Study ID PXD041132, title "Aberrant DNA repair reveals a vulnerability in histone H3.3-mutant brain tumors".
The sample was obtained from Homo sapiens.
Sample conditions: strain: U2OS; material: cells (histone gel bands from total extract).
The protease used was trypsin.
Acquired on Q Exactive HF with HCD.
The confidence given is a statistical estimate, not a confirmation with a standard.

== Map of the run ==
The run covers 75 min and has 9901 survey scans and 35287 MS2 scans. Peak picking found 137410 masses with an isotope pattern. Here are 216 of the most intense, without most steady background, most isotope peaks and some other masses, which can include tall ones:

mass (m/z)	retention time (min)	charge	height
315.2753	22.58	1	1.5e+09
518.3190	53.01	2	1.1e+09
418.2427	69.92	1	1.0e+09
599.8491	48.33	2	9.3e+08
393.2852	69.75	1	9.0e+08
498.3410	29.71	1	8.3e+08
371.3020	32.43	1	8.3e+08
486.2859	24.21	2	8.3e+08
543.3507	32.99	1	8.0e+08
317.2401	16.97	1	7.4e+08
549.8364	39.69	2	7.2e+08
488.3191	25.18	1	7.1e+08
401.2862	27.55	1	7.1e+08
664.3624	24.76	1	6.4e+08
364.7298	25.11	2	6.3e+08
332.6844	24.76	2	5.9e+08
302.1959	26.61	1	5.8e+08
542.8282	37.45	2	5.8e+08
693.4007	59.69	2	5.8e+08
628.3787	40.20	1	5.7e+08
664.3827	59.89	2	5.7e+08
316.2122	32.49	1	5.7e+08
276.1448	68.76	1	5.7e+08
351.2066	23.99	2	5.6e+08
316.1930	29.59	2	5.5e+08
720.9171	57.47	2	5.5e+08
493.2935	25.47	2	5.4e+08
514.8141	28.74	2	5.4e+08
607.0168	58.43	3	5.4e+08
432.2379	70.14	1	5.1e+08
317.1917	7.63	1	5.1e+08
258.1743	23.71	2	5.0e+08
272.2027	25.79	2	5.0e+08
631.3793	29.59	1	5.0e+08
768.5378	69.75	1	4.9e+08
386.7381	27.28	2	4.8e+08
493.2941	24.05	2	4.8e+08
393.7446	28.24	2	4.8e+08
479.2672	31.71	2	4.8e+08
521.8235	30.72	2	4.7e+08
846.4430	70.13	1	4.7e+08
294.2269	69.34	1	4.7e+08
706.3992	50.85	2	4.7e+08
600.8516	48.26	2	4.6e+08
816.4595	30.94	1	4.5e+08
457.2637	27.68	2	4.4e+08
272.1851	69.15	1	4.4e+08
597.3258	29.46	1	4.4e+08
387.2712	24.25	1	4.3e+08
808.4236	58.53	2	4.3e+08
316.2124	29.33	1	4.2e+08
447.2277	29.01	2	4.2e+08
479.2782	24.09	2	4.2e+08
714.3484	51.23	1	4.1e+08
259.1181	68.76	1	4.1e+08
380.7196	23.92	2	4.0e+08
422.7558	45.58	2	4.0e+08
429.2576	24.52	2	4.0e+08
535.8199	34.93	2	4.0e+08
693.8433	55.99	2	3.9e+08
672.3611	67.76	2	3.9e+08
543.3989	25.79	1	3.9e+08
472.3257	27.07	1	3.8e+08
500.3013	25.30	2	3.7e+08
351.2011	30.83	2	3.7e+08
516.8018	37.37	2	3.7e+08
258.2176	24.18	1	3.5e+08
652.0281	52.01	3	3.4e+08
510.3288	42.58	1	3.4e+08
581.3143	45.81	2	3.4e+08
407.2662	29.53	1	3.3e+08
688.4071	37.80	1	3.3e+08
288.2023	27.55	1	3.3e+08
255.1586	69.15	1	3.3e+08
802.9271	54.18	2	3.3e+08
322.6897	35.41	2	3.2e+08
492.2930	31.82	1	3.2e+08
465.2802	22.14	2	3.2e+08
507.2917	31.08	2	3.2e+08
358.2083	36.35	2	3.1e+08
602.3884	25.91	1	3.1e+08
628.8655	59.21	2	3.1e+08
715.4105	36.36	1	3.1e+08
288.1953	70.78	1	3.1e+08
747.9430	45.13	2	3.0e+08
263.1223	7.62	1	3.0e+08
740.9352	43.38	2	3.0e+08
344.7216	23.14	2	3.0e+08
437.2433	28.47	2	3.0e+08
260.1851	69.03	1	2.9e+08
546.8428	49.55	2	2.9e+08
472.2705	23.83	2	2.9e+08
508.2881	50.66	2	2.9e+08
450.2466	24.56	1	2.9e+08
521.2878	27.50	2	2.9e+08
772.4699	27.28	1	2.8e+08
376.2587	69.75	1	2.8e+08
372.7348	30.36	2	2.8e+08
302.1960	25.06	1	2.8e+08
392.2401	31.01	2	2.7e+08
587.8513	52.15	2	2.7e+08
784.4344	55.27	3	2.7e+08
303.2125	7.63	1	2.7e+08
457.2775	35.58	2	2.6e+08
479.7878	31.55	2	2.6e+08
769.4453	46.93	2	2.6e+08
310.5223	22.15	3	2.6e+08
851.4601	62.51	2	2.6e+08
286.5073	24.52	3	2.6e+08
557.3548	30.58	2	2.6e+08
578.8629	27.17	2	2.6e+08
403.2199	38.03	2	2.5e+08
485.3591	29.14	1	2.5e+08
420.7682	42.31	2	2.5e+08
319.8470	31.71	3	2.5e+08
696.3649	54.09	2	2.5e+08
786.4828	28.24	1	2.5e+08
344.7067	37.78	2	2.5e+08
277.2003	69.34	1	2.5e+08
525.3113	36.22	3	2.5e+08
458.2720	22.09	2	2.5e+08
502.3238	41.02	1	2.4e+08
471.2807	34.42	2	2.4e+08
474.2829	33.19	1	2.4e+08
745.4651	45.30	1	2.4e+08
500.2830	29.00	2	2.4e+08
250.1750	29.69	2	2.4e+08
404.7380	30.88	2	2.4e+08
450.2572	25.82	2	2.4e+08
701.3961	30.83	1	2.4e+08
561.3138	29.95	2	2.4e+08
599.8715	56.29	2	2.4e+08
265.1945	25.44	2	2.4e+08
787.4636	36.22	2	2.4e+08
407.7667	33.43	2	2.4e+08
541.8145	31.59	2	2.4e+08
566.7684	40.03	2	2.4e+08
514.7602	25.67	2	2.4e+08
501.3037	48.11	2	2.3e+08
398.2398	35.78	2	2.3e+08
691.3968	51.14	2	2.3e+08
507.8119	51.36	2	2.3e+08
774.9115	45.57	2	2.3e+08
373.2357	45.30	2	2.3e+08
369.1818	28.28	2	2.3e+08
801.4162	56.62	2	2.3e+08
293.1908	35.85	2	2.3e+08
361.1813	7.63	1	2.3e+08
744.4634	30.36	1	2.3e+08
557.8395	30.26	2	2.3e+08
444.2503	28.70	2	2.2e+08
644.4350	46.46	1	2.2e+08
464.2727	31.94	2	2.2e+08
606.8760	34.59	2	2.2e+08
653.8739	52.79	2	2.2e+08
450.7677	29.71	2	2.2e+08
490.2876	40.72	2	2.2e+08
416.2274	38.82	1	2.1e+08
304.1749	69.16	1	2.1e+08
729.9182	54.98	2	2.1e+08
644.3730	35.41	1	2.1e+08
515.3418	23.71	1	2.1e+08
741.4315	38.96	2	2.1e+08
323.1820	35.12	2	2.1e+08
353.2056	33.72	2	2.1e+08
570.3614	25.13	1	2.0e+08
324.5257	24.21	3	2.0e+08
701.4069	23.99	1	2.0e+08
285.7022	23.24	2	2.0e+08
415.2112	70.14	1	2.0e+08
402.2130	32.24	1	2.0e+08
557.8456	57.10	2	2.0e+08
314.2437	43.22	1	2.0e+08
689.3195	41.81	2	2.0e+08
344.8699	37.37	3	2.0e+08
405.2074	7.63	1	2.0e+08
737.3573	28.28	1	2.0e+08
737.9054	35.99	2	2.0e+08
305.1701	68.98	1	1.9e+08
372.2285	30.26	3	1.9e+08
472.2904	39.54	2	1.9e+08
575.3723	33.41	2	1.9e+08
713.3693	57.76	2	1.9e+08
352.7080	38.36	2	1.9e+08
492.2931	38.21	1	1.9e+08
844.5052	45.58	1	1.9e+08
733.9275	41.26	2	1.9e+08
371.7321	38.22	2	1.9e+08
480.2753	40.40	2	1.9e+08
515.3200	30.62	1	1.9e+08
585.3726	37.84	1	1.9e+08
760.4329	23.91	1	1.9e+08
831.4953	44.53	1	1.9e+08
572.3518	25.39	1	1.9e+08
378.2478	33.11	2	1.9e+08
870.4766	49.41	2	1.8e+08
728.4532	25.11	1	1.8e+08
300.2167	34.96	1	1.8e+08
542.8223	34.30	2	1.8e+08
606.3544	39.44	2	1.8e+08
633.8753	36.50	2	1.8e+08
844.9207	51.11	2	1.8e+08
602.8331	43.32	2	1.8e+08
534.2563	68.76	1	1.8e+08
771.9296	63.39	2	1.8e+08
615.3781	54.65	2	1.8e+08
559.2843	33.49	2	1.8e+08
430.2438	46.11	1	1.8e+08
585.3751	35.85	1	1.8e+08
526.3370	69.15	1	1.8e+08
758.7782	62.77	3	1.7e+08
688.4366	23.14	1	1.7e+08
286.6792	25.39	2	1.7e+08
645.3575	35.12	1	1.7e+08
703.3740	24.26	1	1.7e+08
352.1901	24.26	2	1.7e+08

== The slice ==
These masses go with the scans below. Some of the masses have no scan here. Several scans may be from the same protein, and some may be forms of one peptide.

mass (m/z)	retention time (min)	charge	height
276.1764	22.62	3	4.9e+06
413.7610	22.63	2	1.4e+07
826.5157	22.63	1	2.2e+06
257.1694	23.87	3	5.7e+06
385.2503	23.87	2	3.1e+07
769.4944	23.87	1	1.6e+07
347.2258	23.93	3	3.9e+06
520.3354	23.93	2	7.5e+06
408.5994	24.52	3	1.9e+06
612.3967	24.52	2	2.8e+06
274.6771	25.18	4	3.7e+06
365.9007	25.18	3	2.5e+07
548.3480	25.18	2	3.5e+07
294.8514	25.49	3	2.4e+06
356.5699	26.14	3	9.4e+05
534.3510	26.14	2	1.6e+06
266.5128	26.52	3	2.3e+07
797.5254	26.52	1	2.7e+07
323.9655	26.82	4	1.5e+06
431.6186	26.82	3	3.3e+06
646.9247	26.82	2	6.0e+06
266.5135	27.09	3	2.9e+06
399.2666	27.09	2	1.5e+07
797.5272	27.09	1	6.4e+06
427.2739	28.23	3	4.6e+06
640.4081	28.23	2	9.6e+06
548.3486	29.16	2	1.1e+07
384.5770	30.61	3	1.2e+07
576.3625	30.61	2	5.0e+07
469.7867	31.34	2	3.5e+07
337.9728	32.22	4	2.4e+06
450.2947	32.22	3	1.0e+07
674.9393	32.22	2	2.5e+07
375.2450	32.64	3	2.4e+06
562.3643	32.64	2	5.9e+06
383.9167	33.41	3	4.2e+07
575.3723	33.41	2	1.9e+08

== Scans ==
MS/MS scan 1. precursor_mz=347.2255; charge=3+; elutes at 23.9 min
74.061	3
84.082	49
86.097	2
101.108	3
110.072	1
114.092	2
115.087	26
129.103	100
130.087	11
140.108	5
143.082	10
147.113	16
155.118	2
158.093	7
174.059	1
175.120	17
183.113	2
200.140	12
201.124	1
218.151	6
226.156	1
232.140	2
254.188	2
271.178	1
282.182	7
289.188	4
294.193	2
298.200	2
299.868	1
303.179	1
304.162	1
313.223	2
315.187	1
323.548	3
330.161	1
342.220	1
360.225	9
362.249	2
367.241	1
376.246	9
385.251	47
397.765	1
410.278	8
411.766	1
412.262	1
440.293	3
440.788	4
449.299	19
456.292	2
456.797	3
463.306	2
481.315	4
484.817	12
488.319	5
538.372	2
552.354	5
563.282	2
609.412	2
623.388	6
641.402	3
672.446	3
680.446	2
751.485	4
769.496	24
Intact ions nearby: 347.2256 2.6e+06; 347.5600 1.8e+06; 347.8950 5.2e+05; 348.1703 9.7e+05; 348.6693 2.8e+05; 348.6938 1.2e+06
Best match: AAKPK[Propionyl]KAAAK, probability 0.90
Source protein: Histone H1.4 (H1-4, P10412)
Peaks accounted for: 147.113 = y(1), 74.061 = y(1)^2, 218.151 = y(2), 289.188 = y(3), 360.225 = y(4), 488.319 = y(5), 672.446 = y(6), 769.496 = y(7), 385.251 = y(7)^2, 449.299 = y(8)^2, 299.868 = y(8)^3, 484.817 = y(9)^2, 323.548 = y(9)^3, 143.082 = b(2), 271.178 = b(3), 552.354 = b(5), 680.446 = b(6), 751.485 = b(7), 376.246 = b(7)^2, 411.766 = b(8)^2, 129.103 = y(1)-H2O, 130.087 = y(1)-NH3, 200.140 = y(2)-H2O, 201.124 = y(2)-NH3, 440.788 = y(8)-NH3^2, 367.241 = b(7)-H2O^2, 115.087 = a(2), 226.156 = internal-KP, 254.188 = internal-PK[Propionyl]-CO, 282.182 = internal-PK[Propionyl], 313.223 = internal-K[Propionyl]K, 410.278 = internal-KPK[Propionyl], 481.315 = internal-AKPK[Propionyl], 538.372 = internal-KPK[Propionyl]K, 623.388 = internal-PK[Propionyl]KAAA, 84.082 = K-NH3 immonium, 101.108 = K immonium

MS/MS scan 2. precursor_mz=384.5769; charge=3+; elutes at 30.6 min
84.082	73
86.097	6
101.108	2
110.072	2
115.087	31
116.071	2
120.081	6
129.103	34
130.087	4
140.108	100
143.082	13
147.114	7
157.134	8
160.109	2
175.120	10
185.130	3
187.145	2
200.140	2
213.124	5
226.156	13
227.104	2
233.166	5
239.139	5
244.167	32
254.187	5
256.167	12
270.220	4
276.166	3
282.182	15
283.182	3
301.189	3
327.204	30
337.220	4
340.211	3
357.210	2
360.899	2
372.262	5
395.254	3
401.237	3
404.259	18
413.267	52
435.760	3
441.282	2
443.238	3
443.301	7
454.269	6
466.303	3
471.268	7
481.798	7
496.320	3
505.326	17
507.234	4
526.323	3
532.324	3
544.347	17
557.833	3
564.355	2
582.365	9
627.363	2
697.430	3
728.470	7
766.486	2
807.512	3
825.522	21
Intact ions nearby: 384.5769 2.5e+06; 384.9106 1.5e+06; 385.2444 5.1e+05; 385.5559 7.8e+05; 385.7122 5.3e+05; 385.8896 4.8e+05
Best match: AAK[Propionyl]PK[Propionyl]TAKPK, probability 0.90
Source protein: Histone H1.4 (H1-4, P10412)
Peaks accounted for: 147.114 = y(1), 244.167 = y(2), 372.262 = y(3), 443.301 = y(4), 544.347 = y(5), 728.470 = y(6), 825.522 = y(7), 413.267 = y(7)^2, 505.326 = y(8)^2, 337.220 = y(8)^3, 360.899 = y(9)^3, 143.082 = b(2), 327.204 = b(3), 129.103 = y(1)-H2O, 130.087 = y(1)-NH3, 226.156 = y(2)-H2O, 807.512 = y(7)-H2O, 404.259 = y(7)-H2O^2, 496.320 = y(8)-H2O^2, 115.087 = a(2), 200.140 = internal-AK, 254.187 = internal-K[Propionyl]P-CO, 256.167 = internal-AK[Propionyl], 282.182 = internal-K[Propionyl]P, 301.189 = internal-TAK, 454.269 = internal-PK[Propionyl]TA, 466.303 = internal-K[Propionyl]PK[Propionyl], 582.365 = internal-PK[Propionyl]TAK, 84.082 = K-NH3 immonium, 101.108 = K immonium

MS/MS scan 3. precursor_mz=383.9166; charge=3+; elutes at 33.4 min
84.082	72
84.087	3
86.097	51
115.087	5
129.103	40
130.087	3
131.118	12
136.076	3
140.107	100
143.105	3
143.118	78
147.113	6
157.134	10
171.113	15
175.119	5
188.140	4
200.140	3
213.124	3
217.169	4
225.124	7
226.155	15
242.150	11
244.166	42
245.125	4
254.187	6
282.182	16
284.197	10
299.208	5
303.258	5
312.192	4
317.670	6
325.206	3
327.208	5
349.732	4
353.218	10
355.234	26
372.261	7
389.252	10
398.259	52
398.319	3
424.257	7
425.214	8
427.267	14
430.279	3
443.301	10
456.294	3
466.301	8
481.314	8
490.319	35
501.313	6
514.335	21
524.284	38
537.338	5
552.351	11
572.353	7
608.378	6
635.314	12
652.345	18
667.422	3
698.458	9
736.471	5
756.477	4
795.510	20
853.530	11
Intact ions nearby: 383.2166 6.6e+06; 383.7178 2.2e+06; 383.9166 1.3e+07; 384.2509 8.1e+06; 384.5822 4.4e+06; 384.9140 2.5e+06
Best match: AVK[Propionyl]PK[Propionyl]AAKPK, probability 0.90
Source protein: Histone H1.4 (H1-4, P10412) (or a close relative)
Peaks accounted for: 147.113 = y(1), 244.166 = y(2), 372.261 = y(3), 443.301 = y(4), 514.335 = y(5), 698.458 = y(6), 349.732 = y(6)^2, 795.510 = y(7), 398.259 = y(7)^2, 490.319 = y(8)^2, 171.113 = b(2), 355.234 = b(3), 129.103 = y(1)-H2O, 130.087 = y(1)-NH3, 226.155 = y(2)-H2O, 143.118 = a(2), 353.218 = internal-PK[Propionyl]A, 424.257 = internal-PK[Propionyl]AA, 466.301 = internal-K[Propionyl]PK[Propionyl], 537.338 = internal-K[Propionyl]PK[Propionyl]A, 552.351 = internal-PK[Propionyl]AAK, 84.082 = K-NH3 immonium

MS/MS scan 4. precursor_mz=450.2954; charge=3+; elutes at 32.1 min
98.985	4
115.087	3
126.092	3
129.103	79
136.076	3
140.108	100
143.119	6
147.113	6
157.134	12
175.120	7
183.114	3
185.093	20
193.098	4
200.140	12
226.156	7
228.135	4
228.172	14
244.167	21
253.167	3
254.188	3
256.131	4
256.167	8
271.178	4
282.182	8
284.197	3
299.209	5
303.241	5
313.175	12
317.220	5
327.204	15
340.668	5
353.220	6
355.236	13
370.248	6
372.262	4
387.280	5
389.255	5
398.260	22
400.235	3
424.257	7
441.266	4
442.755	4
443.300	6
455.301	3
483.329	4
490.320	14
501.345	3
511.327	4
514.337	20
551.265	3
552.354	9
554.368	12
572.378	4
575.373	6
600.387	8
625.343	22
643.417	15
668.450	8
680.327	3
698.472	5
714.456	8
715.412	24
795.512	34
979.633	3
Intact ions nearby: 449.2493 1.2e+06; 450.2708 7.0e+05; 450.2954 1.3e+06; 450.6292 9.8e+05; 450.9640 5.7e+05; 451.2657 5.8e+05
Against scan 3, this peptide measures about 199.14 Da heavier. Shared peaks include that scan's y(1), y(2), y(3), y(4), y(5), y(7), y(7)^2 and y(8)^2. Moved by the same mass: that scan's b(2) to 370.248 (b(4) here), b(3) to 554.368 (b(5) here).
Best match: AKAVK[Propionyl]PK[Propionyl]AAKPK, probability 0.90
Source protein: Histone H1.4 (H1-4, P10412) (or a close relative)
Peaks accounted for: 147.113 = y(1), 244.167 = y(2), 372.262 = y(3), 443.300 = y(4), 514.337 = y(5), 795.512 = y(7), 398.260 = y(7)^2, 979.633 = y(8), 490.320 = y(8)^2, 575.373 = y(10)^2, 200.140 = b(2), 271.178 = b(3), 370.248 = b(4), 554.368 = b(5), 129.103 = y(1)-H2O, 226.156 = y(2)-H2O, 355.236 = y(3)-NH3, 183.114 = b(2)-NH3, 253.167 = b(3)-H2O, 353.220 = b(4)-NH3, 299.209 = internal-KAV, 327.204 = internal-K[Propionyl]AA, 424.257 = internal-PK[Propionyl]AA, 455.301 = internal-K[Propionyl]AAK, 483.329 = internal-KAVK[Propionyl], 552.354 = internal-PK[Propionyl]AAK

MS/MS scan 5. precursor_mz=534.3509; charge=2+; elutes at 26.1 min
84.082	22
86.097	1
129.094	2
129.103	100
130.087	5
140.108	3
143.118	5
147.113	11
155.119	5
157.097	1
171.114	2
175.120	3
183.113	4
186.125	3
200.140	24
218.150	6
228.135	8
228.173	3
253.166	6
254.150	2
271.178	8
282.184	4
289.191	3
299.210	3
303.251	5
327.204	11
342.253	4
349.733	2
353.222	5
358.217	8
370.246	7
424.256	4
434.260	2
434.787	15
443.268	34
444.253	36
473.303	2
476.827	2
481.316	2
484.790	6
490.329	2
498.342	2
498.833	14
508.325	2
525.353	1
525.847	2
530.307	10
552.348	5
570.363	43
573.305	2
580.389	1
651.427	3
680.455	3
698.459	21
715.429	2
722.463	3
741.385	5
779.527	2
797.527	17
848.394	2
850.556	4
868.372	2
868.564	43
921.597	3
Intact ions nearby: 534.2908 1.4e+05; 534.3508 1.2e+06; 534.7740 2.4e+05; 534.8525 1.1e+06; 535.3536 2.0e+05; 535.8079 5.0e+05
Against scan 4, this peptide measures about 281.18 Da lighter. Shared peaks include that scan's b(2), b(3), b(4) and y(1). Moved by the same mass, divided by the ion's charge: scan 4's y(8) to 698.459 (y(6) here), y(8)^2 to 349.733 (y(6)^2 here), y(10)^2 to 434.787 (y(8)^2 here).
Best match: AKAVKPK[Propionyl]AAK, probability 0.85 or something else, probability 0.15
Source protein: Histone H1.4 (H1-4, P10412) (or a close relative)
Peaks accounted for: 147.113 = y(1), 218.150 = y(2), 289.191 = y(3), 570.363 = y(5), 698.459 = y(6), 349.733 = y(6)^2, 797.527 = y(7), 868.564 = y(8), 434.787 = y(8)^2, 498.833 = y(9)^2, 200.140 = b(2), 271.178 = b(3), 370.246 = b(4), 498.342 = b(5), 850.556 = b(8), 921.597 = b(9), 129.103 = y(1)-H2O, 130.087 = y(1)-NH3, 183.113 = b(2)-NH3, 253.166 = b(3)-H2O, 254.150 = b(3)-NH3, 353.222 = b(4)-NH3, 481.316 = b(5)-NH3, 342.253 = a(4), 525.353 = p-H2O^2, 143.118 = internal-AV-CO, 171.114 = internal-AV, 228.173 = internal-VK, 282.184 = internal-PK[Propionyl], 299.210 = internal-KAV, 327.204 = internal-K[Propionyl]AA, 424.256 = internal-PK[Propionyl]AA, 84.082 = K-NH3 immonium

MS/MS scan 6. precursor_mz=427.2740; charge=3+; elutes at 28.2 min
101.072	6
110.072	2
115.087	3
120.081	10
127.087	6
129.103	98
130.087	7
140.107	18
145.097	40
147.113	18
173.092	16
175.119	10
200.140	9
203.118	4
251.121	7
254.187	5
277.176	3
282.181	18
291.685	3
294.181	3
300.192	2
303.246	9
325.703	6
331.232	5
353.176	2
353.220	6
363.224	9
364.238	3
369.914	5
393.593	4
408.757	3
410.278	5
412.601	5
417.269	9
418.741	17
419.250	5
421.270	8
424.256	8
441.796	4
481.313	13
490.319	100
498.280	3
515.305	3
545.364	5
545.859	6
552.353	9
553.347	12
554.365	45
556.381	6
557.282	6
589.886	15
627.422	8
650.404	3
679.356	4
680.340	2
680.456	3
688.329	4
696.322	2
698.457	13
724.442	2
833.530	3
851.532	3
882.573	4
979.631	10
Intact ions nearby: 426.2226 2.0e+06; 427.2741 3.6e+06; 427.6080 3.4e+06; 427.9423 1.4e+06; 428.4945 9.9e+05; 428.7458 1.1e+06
Best match: TAKPK[Propionyl]AAKPK[Propionyl]K, probability 0.85 or something else, probability 0.15
Source protein: Histone H1.4 (H1-4, P10412)
Peaks accounted for: 147.113 = y(1), 331.232 = y(2), 556.381 = y(4), 627.422 = y(5), 698.457 = y(6), 882.573 = y(7), 441.796 = y(7)^2, 979.631 = y(8), 490.319 = y(8)^2, 554.365 = y(9)^2, 369.914 = y(9)^3, 589.886 = y(10)^2, 393.593 = y(10)^3, 173.092 = b(2), 291.685 = b(5)^2, 724.442 = b(7), 129.103 = y(1)-H2O, 130.087 = y(1)-NH3, 410.278 = y(3)-H2O, 545.859 = y(9)-NH3^2, 145.097 = a(2), 421.270 = p-H2O^3, 200.140 = internal-AK, 254.187 = internal-PK[Propionyl]-CO, 282.181 = internal-PK[Propionyl], 353.220 = internal-PK[Propionyl]A, 424.256 = internal-PK[Propionyl]AA, 481.313 = internal-AKPK[Propionyl], 552.353 = internal-PK[Propionyl]AAK

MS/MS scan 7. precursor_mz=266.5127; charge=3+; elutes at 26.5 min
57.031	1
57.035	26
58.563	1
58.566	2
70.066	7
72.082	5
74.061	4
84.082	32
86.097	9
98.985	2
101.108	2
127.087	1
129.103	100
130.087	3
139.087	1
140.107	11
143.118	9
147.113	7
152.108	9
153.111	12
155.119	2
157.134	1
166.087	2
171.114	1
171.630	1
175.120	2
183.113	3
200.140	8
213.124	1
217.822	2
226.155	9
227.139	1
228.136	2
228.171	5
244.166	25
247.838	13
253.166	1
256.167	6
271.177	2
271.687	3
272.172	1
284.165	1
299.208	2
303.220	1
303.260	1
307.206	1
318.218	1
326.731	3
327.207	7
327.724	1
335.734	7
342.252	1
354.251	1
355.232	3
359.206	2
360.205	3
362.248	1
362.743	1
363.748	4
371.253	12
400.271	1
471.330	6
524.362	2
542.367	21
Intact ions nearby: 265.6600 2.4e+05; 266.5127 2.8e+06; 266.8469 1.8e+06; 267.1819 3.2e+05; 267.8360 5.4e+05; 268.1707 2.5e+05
Best match: AK[Propionyl]AVKPK, probability 0.90
Source protein: Histone H1.4 (H1-4, P10412) (or a close relative)
Peaks accounted for: 147.113 = y(1), 74.061 = y(1)^2, 244.166 = y(2), 471.330 = y(4), 542.367 = y(5), 271.687 = y(5)^2, 363.748 = y(6)^2, 256.167 = b(2), 327.207 = b(3), 129.103 = y(1)-H2O, 130.087 = y(1)-NH3, 226.155 = y(2)-H2O, 227.139 = y(2)-NH3, 354.251 = y(3)-H2O, 355.232 = y(3)-NH3, 228.171 = a(2), 299.208 = a(3), 70.066 = P immonium, 72.082 = V immonium, 84.082 = K-NH3 immonium, 101.108 = K immonium

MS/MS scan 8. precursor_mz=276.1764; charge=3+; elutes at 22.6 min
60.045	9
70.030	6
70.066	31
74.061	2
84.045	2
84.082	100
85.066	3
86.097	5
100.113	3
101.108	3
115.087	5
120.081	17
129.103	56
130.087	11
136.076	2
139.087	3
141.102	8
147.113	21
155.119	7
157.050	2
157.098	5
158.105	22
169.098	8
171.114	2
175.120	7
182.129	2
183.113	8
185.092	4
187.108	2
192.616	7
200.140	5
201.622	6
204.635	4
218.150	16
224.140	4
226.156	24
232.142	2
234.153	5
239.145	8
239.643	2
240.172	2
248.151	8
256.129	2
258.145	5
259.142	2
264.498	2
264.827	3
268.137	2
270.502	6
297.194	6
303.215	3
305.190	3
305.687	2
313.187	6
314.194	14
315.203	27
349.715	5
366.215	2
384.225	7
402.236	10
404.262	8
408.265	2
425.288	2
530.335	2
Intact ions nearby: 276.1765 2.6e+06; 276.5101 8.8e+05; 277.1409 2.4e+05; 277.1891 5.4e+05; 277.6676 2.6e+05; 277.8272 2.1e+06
Best match: KAPKSPAK, probability 0.99
Source protein: Histone H1.4 (H1-4, P10412)
Peaks accounted for: 147.113 = y(1), 74.061 = y(1)^2, 218.150 = y(2), 315.203 = y(3), 158.105 = y(3)^2, 402.236 = y(4), 201.622 = y(4)^2, 530.335 = y(5), 314.194 = y(6)^2, 349.715 = y(7)^2, 200.140 = b(2), 297.194 = b(3), 425.288 = b(4), 305.190 = b(6)^2, 129.103 = y(1)-H2O, 130.087 = y(1)-NH3, 384.225 = y(4)-H2O, 192.616 = y(4)-H2O^2, 182.129 = b(2)-H2O, 183.113 = b(2)-NH3, 408.265 = b(4)-NH3, 204.635 = b(4)-NH3^2, 248.151 = b(5)-NH3^2, 101.108 = a(1), 270.502 = p-NH3^3, 141.102 = internal-AP-CO, 157.098 = internal-SP-CO, 169.098 = internal-AP, 185.092 = internal-SP, 226.156 = internal-PK, 256.129 = internal-SPA, 313.187 = internal-PKS, 60.045 = S immonium, 70.066 = P immonium, 84.082 = K-NH3 immonium

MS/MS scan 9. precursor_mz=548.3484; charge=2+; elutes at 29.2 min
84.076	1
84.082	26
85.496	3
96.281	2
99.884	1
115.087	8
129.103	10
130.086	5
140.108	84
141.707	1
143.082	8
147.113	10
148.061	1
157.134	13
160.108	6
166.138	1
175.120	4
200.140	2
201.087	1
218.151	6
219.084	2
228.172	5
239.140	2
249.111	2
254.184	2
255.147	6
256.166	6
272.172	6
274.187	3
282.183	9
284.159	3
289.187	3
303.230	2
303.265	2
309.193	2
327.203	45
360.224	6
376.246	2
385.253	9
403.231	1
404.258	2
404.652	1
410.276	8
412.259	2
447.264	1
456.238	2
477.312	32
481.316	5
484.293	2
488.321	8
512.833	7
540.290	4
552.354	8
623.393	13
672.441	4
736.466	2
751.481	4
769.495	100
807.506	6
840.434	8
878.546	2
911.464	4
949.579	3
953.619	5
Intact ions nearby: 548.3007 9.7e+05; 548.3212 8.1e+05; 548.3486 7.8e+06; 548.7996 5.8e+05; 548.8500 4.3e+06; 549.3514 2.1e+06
Compared with scan 1, this peptide measures about 56.03 Da heavier. Shared peaks include scan 1's y(1), y(2), y(3), y(4), y(5), y(6), y(7) and y(7)^2. Moved by the same mass, divided by the ion's charge: scan 1's b(3) to 327.203, b(6) to 736.466, b(7) to 807.506, b(7)^2 to 404.258, y(8)^2 to 477.312.
Best match: AAK[Propionyl]PK[Propionyl]KAAAK, probability 0.75 or AAK[Propionyl]PKK[Propionyl]AAAK, probability 0.15
Source protein: Histone H1.4 (H1-4, P10412)
Peaks accounted for, assuming the first: 147.113 = y(1), 218.151 = y(2), 289.187 = y(3), 360.224 = y(4), 488.321 = y(5), 672.441 = y(6), 769.495 = y(7), 385.253 = y(7)^2, 953.619 = y(8), 477.312 = y(8)^2, 512.833 = y(9)^2, 143.082 = b(2), 327.203 = b(3), 736.466 = b(6), 807.506 = b(7), 404.258 = b(7)^2, 878.546 = b(8), 949.579 = b(9), 129.103 = y(1)-H2O, 130.086 = y(1)-NH3, 200.140 = y(2)-H2O, 309.193 = b(3)-H2O, 115.087 = a(2), 228.172 = internal-AK[Propionyl]-CO, 256.166 = internal-AK[Propionyl], 282.183 = internal-K[Propionyl]P, 410.276 = internal-PK[Propionyl]K, 481.316 = internal-PK[Propionyl]KA, 552.354 = internal-PK[Propionyl]KAA, 623.393 = internal-PK[Propionyl]KAAA, 84.082 = K-NH3 immonium

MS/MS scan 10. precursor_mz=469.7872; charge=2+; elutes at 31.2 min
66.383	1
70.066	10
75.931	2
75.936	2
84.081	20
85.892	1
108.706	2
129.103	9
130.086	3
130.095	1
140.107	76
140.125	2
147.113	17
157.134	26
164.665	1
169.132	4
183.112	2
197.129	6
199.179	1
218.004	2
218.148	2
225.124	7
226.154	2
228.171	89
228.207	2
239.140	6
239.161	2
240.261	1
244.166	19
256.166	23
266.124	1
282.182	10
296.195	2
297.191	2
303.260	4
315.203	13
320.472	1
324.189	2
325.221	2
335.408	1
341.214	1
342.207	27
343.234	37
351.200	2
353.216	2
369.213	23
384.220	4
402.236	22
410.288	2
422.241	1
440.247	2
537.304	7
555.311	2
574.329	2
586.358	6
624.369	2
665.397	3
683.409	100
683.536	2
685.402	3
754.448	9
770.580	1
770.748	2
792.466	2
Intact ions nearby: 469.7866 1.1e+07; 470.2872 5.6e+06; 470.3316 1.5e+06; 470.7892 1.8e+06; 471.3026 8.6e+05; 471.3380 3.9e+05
Relative to scan 8, the neutral mass is about 112.05 Da heavier. Recurring here: scan 8's y(1), y(2), y(3) and y(4).
Best match: K[Propionyl]APK[Propionyl]SPAK, probability 0.90
Source protein: Histone H1.4 (H1-4, P10412)
Peaks accounted for: 147.113 = y(1), 218.148 = y(2), 315.203 = y(3), 402.236 = y(4), 586.358 = y(5), 683.409 = y(6), 342.207 = y(6)^2, 754.448 = y(7), 256.166 = b(2), 353.216 = b(3), 624.369 = b(5), 792.466 = b(7), 129.103 = y(1)-H2O, 130.086 = y(1)-NH3, 297.191 = y(3)-H2O, 384.220 = y(4)-H2O, 665.397 = y(6)-H2O, 369.213 = y(7)-NH3^2, 239.140 = b(2)-NH3, 157.134 = a(1), 228.171 = a(2), 325.221 = a(3), 282.182 = internal-PK[Propionyl], 537.304 = internal-PK[Propionyl]SPA, 70.066 = P immonium, 84.081 = K-NH3 immonium

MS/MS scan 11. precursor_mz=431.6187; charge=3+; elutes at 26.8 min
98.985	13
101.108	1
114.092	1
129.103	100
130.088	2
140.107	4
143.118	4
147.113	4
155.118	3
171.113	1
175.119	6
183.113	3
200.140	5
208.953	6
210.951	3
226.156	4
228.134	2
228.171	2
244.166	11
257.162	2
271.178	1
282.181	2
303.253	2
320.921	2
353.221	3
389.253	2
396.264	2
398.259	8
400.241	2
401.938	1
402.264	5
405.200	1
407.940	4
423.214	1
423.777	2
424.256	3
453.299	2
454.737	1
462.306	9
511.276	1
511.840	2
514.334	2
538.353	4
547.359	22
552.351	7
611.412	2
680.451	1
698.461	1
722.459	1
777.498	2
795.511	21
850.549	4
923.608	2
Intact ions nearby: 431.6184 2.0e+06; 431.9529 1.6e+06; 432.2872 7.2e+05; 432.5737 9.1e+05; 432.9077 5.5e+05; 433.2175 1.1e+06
Compared with scan 4, the neutral mass is about 56.03 Da lighter. Shared peaks include that scan's b(2), b(3), y(1), y(2), y(5), y(7) and y(7)^2. Moved by the same mass, divided by the ion's charge: scan 4's y(8) to 923.608, y(8)^2 to 462.306, y(10)^2 to 547.359.
Best match: AKAVKPK[Propionyl]AAKPK, probability 0.85 or something else, probability 0.15
Source protein: Histone H1.4 (H1-4, P10412) (or a close relative)
Peaks accounted for: 147.113 = y(1), 244.166 = y(2), 514.334 = y(5), 698.461 = y(6), 795.511 = y(7), 398.259 = y(7)^2, 923.608 = y(8), 462.306 = y(8)^2, 511.840 = y(9)^2, 547.359 = y(10)^2, 611.412 = y(11)^2, 407.940 = y(11)^3, 200.140 = b(2), 271.178 = b(3), 850.549 = b(8), 129.103 = y(1)-H2O, 130.088 = y(1)-NH3, 226.156 = y(2)-H2O, 183.113 = b(2)-NH3, 353.221 = b(4)-NH3, 396.264 = internal-AVKP, 424.256 = internal-PK[Propionyl]AA, 552.351 = internal-PK[Propionyl]AAK, 101.108 = K immonium

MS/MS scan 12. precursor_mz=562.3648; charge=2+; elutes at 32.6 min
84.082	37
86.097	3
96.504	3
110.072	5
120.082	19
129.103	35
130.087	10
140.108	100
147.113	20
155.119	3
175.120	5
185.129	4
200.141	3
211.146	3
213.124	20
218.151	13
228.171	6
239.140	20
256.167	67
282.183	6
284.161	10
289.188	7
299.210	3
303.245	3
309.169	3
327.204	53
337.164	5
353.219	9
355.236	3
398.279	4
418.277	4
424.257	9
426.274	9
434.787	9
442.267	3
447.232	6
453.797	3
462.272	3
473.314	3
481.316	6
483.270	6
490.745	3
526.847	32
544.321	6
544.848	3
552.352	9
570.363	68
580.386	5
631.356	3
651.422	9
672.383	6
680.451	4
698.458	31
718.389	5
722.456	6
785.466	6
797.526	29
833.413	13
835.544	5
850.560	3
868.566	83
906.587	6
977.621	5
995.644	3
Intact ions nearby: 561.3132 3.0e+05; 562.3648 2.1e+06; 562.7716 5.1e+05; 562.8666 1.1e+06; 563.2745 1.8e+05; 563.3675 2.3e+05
Relative to scan 5, the neutral mass is about 56.03 Da heavier. The peaks in common include scan 5's y(1), y(2), y(3), y(5), y(6), y(7), y(8) and y(8)^2. Moved by the same mass: that scan's b(2) to 256.167, b(3) to 327.204, b(4) to 426.274, b(8) to 906.587, b(9) to 977.621.
Best match: AK[Propionyl]AVKPK[Propionyl]AAK, probability 0.90
Source protein: Histone H1.4 (H1-4, P10412) (or a close relative)
Peaks accounted for: 147.113 = y(1), 218.151 = y(2), 289.188 = y(3), 473.314 = y(4), 570.363 = y(5), 698.458 = y(6), 797.526 = y(7), 868.566 = y(8), 434.787 = y(8)^2, 526.847 = y(9)^2, 256.167 = b(2), 327.204 = b(3), 426.274 = b(4), 651.422 = b(6), 835.544 = b(7), 418.277 = b(7)^2, 906.587 = b(8), 453.797 = b(8)^2, 977.621 = b(9), 129.103 = y(1)-H2O, 130.087 = y(1)-NH3, 200.141 = y(2)-H2O, 239.140 = b(2)-NH3, 228.171 = a(2), 299.210 = a(3), 398.279 = a(4), 282.183 = internal-PK[Propionyl], 353.219 = internal-PK[Propionyl]A, 355.236 = internal-K[Propionyl]AV, 424.257 = internal-PK[Propionyl]AA, 481.316 = internal-KPK[Propionyl]A, 84.082 = K-NH3 immonium

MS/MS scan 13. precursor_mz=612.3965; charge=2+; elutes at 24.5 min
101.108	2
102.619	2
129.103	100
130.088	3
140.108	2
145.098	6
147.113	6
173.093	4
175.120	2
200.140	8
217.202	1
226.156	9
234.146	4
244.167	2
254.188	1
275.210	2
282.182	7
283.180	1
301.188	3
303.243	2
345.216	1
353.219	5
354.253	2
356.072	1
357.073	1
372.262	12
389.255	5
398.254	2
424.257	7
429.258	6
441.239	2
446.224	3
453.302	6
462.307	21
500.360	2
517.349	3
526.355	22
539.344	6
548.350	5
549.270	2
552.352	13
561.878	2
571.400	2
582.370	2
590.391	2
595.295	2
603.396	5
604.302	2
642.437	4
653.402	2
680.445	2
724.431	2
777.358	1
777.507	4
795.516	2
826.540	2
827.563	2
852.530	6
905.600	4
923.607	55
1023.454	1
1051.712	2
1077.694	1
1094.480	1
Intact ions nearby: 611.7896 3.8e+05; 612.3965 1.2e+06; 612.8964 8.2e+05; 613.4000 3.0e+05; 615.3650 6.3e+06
Compared with scan 6, this peptide measures about 56.02 Da lighter. The peaks in common include scan 6's b(2), b(7) and y(1). Moved by the same mass: that scan's y(2) to 275.210, y(4) to 500.360, y(5) to 571.400, y(6) to 642.437, y(7) to 826.540.
Best match: TAKPK[Propionyl]AAKPKK, probability 0.90
Source protein: Histone H1.4 (H1-4, P10412)
Peaks accounted for: 147.113 = y(1), 275.210 = y(2), 372.262 = y(3), 500.360 = y(4), 571.400 = y(5), 642.437 = y(6), 826.540 = y(7), 923.607 = y(8), 462.307 = y(8)^2, 1051.712 = y(9), 526.355 = y(9)^2, 561.878 = y(10)^2, 173.093 = b(2), 301.188 = b(3), 582.370 = b(5), 653.402 = b(6), 724.431 = b(7), 852.530 = b(8), 1077.694 = b(10), 539.344 = b(10)^2, 129.103 = y(1)-H2O, 130.088 = y(1)-NH3, 354.253 = y(3)-H2O, 283.180 = b(3)-H2O, 145.098 = a(2), 603.396 = p-H2O^2, 200.140 = internal-AK, 226.156 = internal-KP, 254.188 = internal-PK[Propionyl]-CO, 282.182 = internal-PK[Propionyl], 353.219 = internal-PK[Propionyl]A, 424.257 = internal-PK[Propionyl]AA, 552.352 = internal-PK[Propionyl]AAK, 101.108 = K immonium

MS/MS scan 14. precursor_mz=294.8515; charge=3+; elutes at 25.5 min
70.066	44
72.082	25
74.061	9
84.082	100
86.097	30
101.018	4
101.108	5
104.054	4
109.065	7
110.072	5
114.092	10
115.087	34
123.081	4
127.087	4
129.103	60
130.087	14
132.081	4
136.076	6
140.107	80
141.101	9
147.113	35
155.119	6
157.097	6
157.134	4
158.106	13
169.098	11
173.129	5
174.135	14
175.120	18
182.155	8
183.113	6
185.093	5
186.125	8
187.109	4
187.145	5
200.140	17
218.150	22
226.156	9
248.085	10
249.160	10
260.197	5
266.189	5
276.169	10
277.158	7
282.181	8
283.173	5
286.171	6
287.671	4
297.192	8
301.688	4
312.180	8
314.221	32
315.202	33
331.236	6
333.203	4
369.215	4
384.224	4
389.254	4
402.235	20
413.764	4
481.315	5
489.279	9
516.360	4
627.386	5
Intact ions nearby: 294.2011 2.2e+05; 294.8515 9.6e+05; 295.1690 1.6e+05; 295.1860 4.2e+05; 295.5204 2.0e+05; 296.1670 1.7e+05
Best match: KAPK[Propionyl]SPAK, probability 0.50 or K[Propionyl]APKSPAK, probability 0.40
Source protein: Histone H1.4 (H1-4, P10412)
Peaks accounted for, assuming the first: 147.113 = y(1), 74.061 = y(1)^2, 218.150 = y(2), 315.202 = y(3), 158.106 = y(3)^2, 402.235 = y(4), 200.140 = b(2), 297.192 = b(3), 481.315 = b(4), 333.203 = b(6)^2, 129.103 = y(1)-H2O, 130.087 = y(1)-NH3, 384.224 = y(4)-H2O, 369.215 = y(7)-NH3^2, 183.113 = b(2)-NH3, 101.108 = a(1), 70.066 = P immonium, 84.082 = K-NH3 immonium

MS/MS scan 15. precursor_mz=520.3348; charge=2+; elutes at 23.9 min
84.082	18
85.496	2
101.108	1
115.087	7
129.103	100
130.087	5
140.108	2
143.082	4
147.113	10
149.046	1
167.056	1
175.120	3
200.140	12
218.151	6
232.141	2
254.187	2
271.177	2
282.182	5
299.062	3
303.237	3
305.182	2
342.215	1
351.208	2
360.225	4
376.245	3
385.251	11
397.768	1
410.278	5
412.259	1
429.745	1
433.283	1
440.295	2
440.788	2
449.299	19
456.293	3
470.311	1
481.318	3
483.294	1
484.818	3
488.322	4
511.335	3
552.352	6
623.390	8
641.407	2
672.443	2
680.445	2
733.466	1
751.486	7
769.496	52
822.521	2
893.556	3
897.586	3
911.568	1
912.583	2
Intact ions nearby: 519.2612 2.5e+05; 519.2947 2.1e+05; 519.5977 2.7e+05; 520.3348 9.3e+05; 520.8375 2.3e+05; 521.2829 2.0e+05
The same neutral mass as scan 1, in a different charge state and at about the same time. Shared peaks include that scan's y(2), y(4), y(5), y(6), y(7), y(7)^2, y(8)^2 and y(9)^2.
Best match: AAKPK[Propionyl]KAAAK, probability 0.90
Source protein: Histone H1.4 (H1-4, P10412)
Peaks accounted for: 147.113 = y(1), 218.151 = y(2), 360.225 = y(4), 488.322 = y(5), 672.443 = y(6), 769.496 = y(7), 385.251 = y(7)^2, 897.586 = y(8), 449.299 = y(8)^2, 484.818 = y(9)^2, 143.082 = b(2), 271.177 = b(3), 552.352 = b(5), 680.445 = b(6), 751.486 = b(7), 376.245 = b(7)^2, 822.521 = b(8), 893.556 = b(9), 129.103 = y(1)-H2O, 130.087 = y(1)-NH3, 200.140 = y(2)-H2O, 342.215 = y(4)-H2O, 440.788 = y(8)-NH3^2, 351.208 = b(4)-NH3, 115.087 = a(2), 511.335 = p-H2O^2, 254.187 = internal-PK[Propionyl]-CO, 282.182 = internal-PK[Propionyl], 410.278 = internal-KPK[Propionyl], 481.318 = internal-AKPK[Propionyl], 623.390 = internal-PK[Propionyl]KAAA, 84.082 = K-NH3 immonium, 101.108 = K immonium

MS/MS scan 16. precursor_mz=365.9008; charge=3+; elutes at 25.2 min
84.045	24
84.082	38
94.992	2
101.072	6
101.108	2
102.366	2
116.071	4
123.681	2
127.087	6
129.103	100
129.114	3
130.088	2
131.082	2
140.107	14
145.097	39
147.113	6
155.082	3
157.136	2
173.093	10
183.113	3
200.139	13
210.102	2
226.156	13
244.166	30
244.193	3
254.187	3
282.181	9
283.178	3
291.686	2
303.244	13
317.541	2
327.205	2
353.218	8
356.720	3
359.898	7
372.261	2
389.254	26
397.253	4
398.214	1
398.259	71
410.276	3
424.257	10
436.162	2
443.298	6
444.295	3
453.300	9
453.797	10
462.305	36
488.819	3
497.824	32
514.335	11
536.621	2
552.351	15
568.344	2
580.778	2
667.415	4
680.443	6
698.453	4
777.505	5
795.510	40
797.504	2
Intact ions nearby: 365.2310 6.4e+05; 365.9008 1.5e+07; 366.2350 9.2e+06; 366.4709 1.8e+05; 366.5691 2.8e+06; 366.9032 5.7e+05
Compared with scan 13, the neutral mass is about 128.10 Da lighter. Recurring here: scan 13's b(2) and y(1). Shifted by that mass: scan 13's y(3) to 244.166 (y(2) here), y(4) to 372.261 (y(3) here), y(5) to 443.298 (y(4) here), y(6) to 514.335 (y(5) here), y(7) to 698.453 (y(6) here).
Best match: TAKPK[Propionyl]AAKPK, probability 0.90
Source protein: Histone H1.4 (H1-4, P10412)
Peaks accounted for: 147.113 = y(1), 244.166 = y(2), 372.261 = y(3), 443.298 = y(4), 514.335 = y(5), 698.453 = y(6), 795.510 = y(7), 398.259 = y(7)^2, 462.305 = y(8)^2, 497.824 = y(9)^2, 173.093 = b(2), 291.686 = b(5)^2, 327.205 = b(6)^2, 129.103 = y(1)-H2O, 130.088 = y(1)-NH3, 226.156 = y(2)-H2O, 453.797 = y(8)-NH3^2, 155.082 = b(2)-H2O, 283.178 = b(3)-H2O, 145.097 = a(2), 359.898 = p-H2O^3, 200.139 = internal-AK, 254.187 = internal-PK[Propionyl]-CO, 282.181 = internal-PK[Propionyl], 353.218 = internal-PK[Propionyl]A, 410.276 = internal-KPK[Propionyl], 424.257 = internal-PK[Propionyl]AA, 552.351 = internal-PK[Propionyl]AAK, 84.082 = K-NH3 immonium, 101.108 = K immonium

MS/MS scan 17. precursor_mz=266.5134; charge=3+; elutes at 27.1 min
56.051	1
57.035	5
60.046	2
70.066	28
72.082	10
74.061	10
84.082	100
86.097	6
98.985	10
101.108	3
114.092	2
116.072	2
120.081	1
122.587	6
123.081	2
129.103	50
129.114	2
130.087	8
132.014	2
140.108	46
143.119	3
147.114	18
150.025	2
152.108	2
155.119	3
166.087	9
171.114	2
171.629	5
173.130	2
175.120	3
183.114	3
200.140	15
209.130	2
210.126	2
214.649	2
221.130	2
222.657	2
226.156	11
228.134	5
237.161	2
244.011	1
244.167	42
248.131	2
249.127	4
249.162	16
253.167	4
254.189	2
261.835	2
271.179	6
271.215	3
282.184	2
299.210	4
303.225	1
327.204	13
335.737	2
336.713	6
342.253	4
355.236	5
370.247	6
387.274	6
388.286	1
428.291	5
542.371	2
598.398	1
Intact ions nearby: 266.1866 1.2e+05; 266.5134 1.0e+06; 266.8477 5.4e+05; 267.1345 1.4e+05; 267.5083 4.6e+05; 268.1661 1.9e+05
Same precursor as scan 7. A modification may sit on another residue here, which would move the fragments between the two sites. The peaks in common include scan 7's y(1), y(1)^2 and y(2).
Best match: AKAVK[Propionyl]PK, probability 0.90
Source protein: Histone H1.4 (H1-4, P10412) (or a close relative)
Peaks accounted for: 147.114 = y(1), 74.061 = y(1)^2, 244.167 = y(2), 122.587 = y(2)^2, 428.291 = y(3), 214.649 = y(3)^2, 598.398 = y(5), 200.140 = b(2), 271.179 = b(3), 370.247 = b(4), 129.103 = y(1)-H2O, 130.087 = y(1)-NH3, 226.156 = y(2)-H2O, 355.236 = y(6)-NH3^2, 183.114 = b(2)-NH3, 253.167 = b(3)-H2O, 342.253 = a(4), 299.210 = internal-KAV, 70.066 = P immonium, 72.082 = V immonium, 84.082 = K-NH3 immonium, 101.108 = K immonium

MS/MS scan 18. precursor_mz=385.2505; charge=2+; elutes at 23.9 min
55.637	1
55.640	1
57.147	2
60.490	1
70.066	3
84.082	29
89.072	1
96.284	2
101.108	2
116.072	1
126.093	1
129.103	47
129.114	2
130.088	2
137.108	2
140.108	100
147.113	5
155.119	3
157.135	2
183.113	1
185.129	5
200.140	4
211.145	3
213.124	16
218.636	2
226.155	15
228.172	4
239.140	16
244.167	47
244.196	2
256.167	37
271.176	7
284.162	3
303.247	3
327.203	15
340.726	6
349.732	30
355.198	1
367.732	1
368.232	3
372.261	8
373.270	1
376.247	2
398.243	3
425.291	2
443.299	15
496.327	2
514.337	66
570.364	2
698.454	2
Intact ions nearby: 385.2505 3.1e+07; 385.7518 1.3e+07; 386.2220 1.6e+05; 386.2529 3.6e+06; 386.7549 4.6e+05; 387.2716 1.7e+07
Best match: AK[Propionyl]AAKPK, probability 0.90
Source protein: Histone H1.4 (H1-4, P10412)
Peaks accounted for: 147.113 = y(1), 244.167 = y(2), 372.261 = y(3), 443.299 = y(4), 514.337 = y(5), 698.454 = y(6), 349.732 = y(6)^2, 256.167 = b(2), 327.203 = b(3), 398.243 = b(4), 129.103 = y(1)-H2O, 130.088 = y(1)-NH3, 226.155 = y(2)-H2O, 425.291 = y(4)-H2O, 239.140 = b(2)-NH3, 228.172 = a(2), 376.247 = p-H2O^2, 200.140 = internal-AK, 271.176 = internal-AAK, 368.232 = internal-AAKP, 70.066 = P immonium, 84.082 = K-NH3 immonium, 101.108 = K immonium

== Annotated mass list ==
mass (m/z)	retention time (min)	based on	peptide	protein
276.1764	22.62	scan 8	KAPKSPAK	H1-4
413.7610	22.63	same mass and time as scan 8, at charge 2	KAPKSPAK	H1-4
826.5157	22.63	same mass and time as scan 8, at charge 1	KAPKSPAK	H1-4
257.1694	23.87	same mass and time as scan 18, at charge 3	AK[Propionyl]AAKPK	H1-4
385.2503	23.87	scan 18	AK[Propionyl]AAKPK	H1-4
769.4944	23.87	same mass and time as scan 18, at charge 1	AK[Propionyl]AAKPK	H1-4
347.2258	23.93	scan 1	AAKPK[Propionyl]KAAAK	H1-4
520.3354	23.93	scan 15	AAKPK[Propionyl]KAAAK	H1-4
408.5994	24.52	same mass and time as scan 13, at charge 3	TAKPK[Propionyl]AAKPKK	H1-4
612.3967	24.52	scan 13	TAKPK[Propionyl]AAKPKK	H1-4
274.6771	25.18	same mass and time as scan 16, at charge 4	TAKPK[Propionyl]AAKPK	H1-4
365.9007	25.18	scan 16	TAKPK[Propionyl]AAKPK	H1-4
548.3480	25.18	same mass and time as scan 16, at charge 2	TAKPK[Propionyl]AAKPK	H1-4
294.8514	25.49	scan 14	KAPK[Propionyl]SPAK (site uncertain)	H1-4
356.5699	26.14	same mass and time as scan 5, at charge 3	AKAVKPK[Propionyl]AAK	H1-4 (or a close relative)
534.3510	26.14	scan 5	AKAVKPK[Propionyl]AAK	H1-4 (or a close relative)
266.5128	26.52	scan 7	AK[Propionyl]AVKPK	H1-4 (or a close relative)
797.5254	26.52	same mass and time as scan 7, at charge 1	AK[Propionyl]AVKPK	H1-4 (or a close relative)
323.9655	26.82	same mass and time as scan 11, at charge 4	AKAVKPK[Propionyl]AAKPK	H1-4 (or a close relative)
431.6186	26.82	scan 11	AKAVKPK[Propionyl]AAKPK	H1-4 (or a close relative)
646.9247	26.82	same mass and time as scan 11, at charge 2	AKAVKPK[Propionyl]AAKPK	H1-4 (or a close relative)
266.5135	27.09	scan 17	AKAVK[Propionyl]PK	H1-4 (or a close relative)
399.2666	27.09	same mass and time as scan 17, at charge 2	AKAVK[Propionyl]PK	H1-4 (or a close relative)
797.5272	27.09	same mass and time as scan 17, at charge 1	AKAVK[Propionyl]PK	H1-4 (or a close relative)
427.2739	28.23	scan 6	TAKPK[Propionyl]AAKPK[Propionyl]K	H1-4
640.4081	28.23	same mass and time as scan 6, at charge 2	TAKPK[Propionyl]AAKPK[Propionyl]K	H1-4
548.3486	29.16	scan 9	AAK[Propionyl]PK[Propionyl]KAAAK (site uncertain)	H1-4
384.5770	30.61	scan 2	AAK[Propionyl]PK[Propionyl]TAKPK	H1-4
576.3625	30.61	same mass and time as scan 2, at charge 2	AAK[Propionyl]PK[Propionyl]TAKPK	H1-4
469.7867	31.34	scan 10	K[Propionyl]APK[Propionyl]SPAK	H1-4
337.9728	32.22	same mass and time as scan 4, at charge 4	AKAVK[Propionyl]PK[Propionyl]AAKPK	H1-4 (or a close relative)
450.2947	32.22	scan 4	AKAVK[Propionyl]PK[Propionyl]AAKPK	H1-4 (or a close relative)
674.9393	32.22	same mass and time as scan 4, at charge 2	AKAVK[Propionyl]PK[Propionyl]AAKPK	H1-4 (or a close relative)
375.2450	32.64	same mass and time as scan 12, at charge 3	AK[Propionyl]AVKPK[Propionyl]AAK	H1-4 (or a close relative)
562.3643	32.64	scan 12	AK[Propionyl]AVKPK[Propionyl]AAK	H1-4 (or a close relative)
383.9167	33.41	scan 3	AVK[Propionyl]PK[Propionyl]AAKPK	H1-4 (or a close relative)
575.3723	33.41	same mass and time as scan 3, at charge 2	AVK[Propionyl]PK[Propionyl]AAKPK	H1-4 (or a close relative)

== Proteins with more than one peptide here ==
- Scans 1, 2, 3, 4, 5, 6, 7, 8, 9, 10, 11, 12, 13, 14, 15, 16, 17 and 18: 10 peptides of Histone H1.4 (H1-4, P10412). These scans cover residues 176-217 of its 219 residues. 4 of the peptides could also come from a close relative.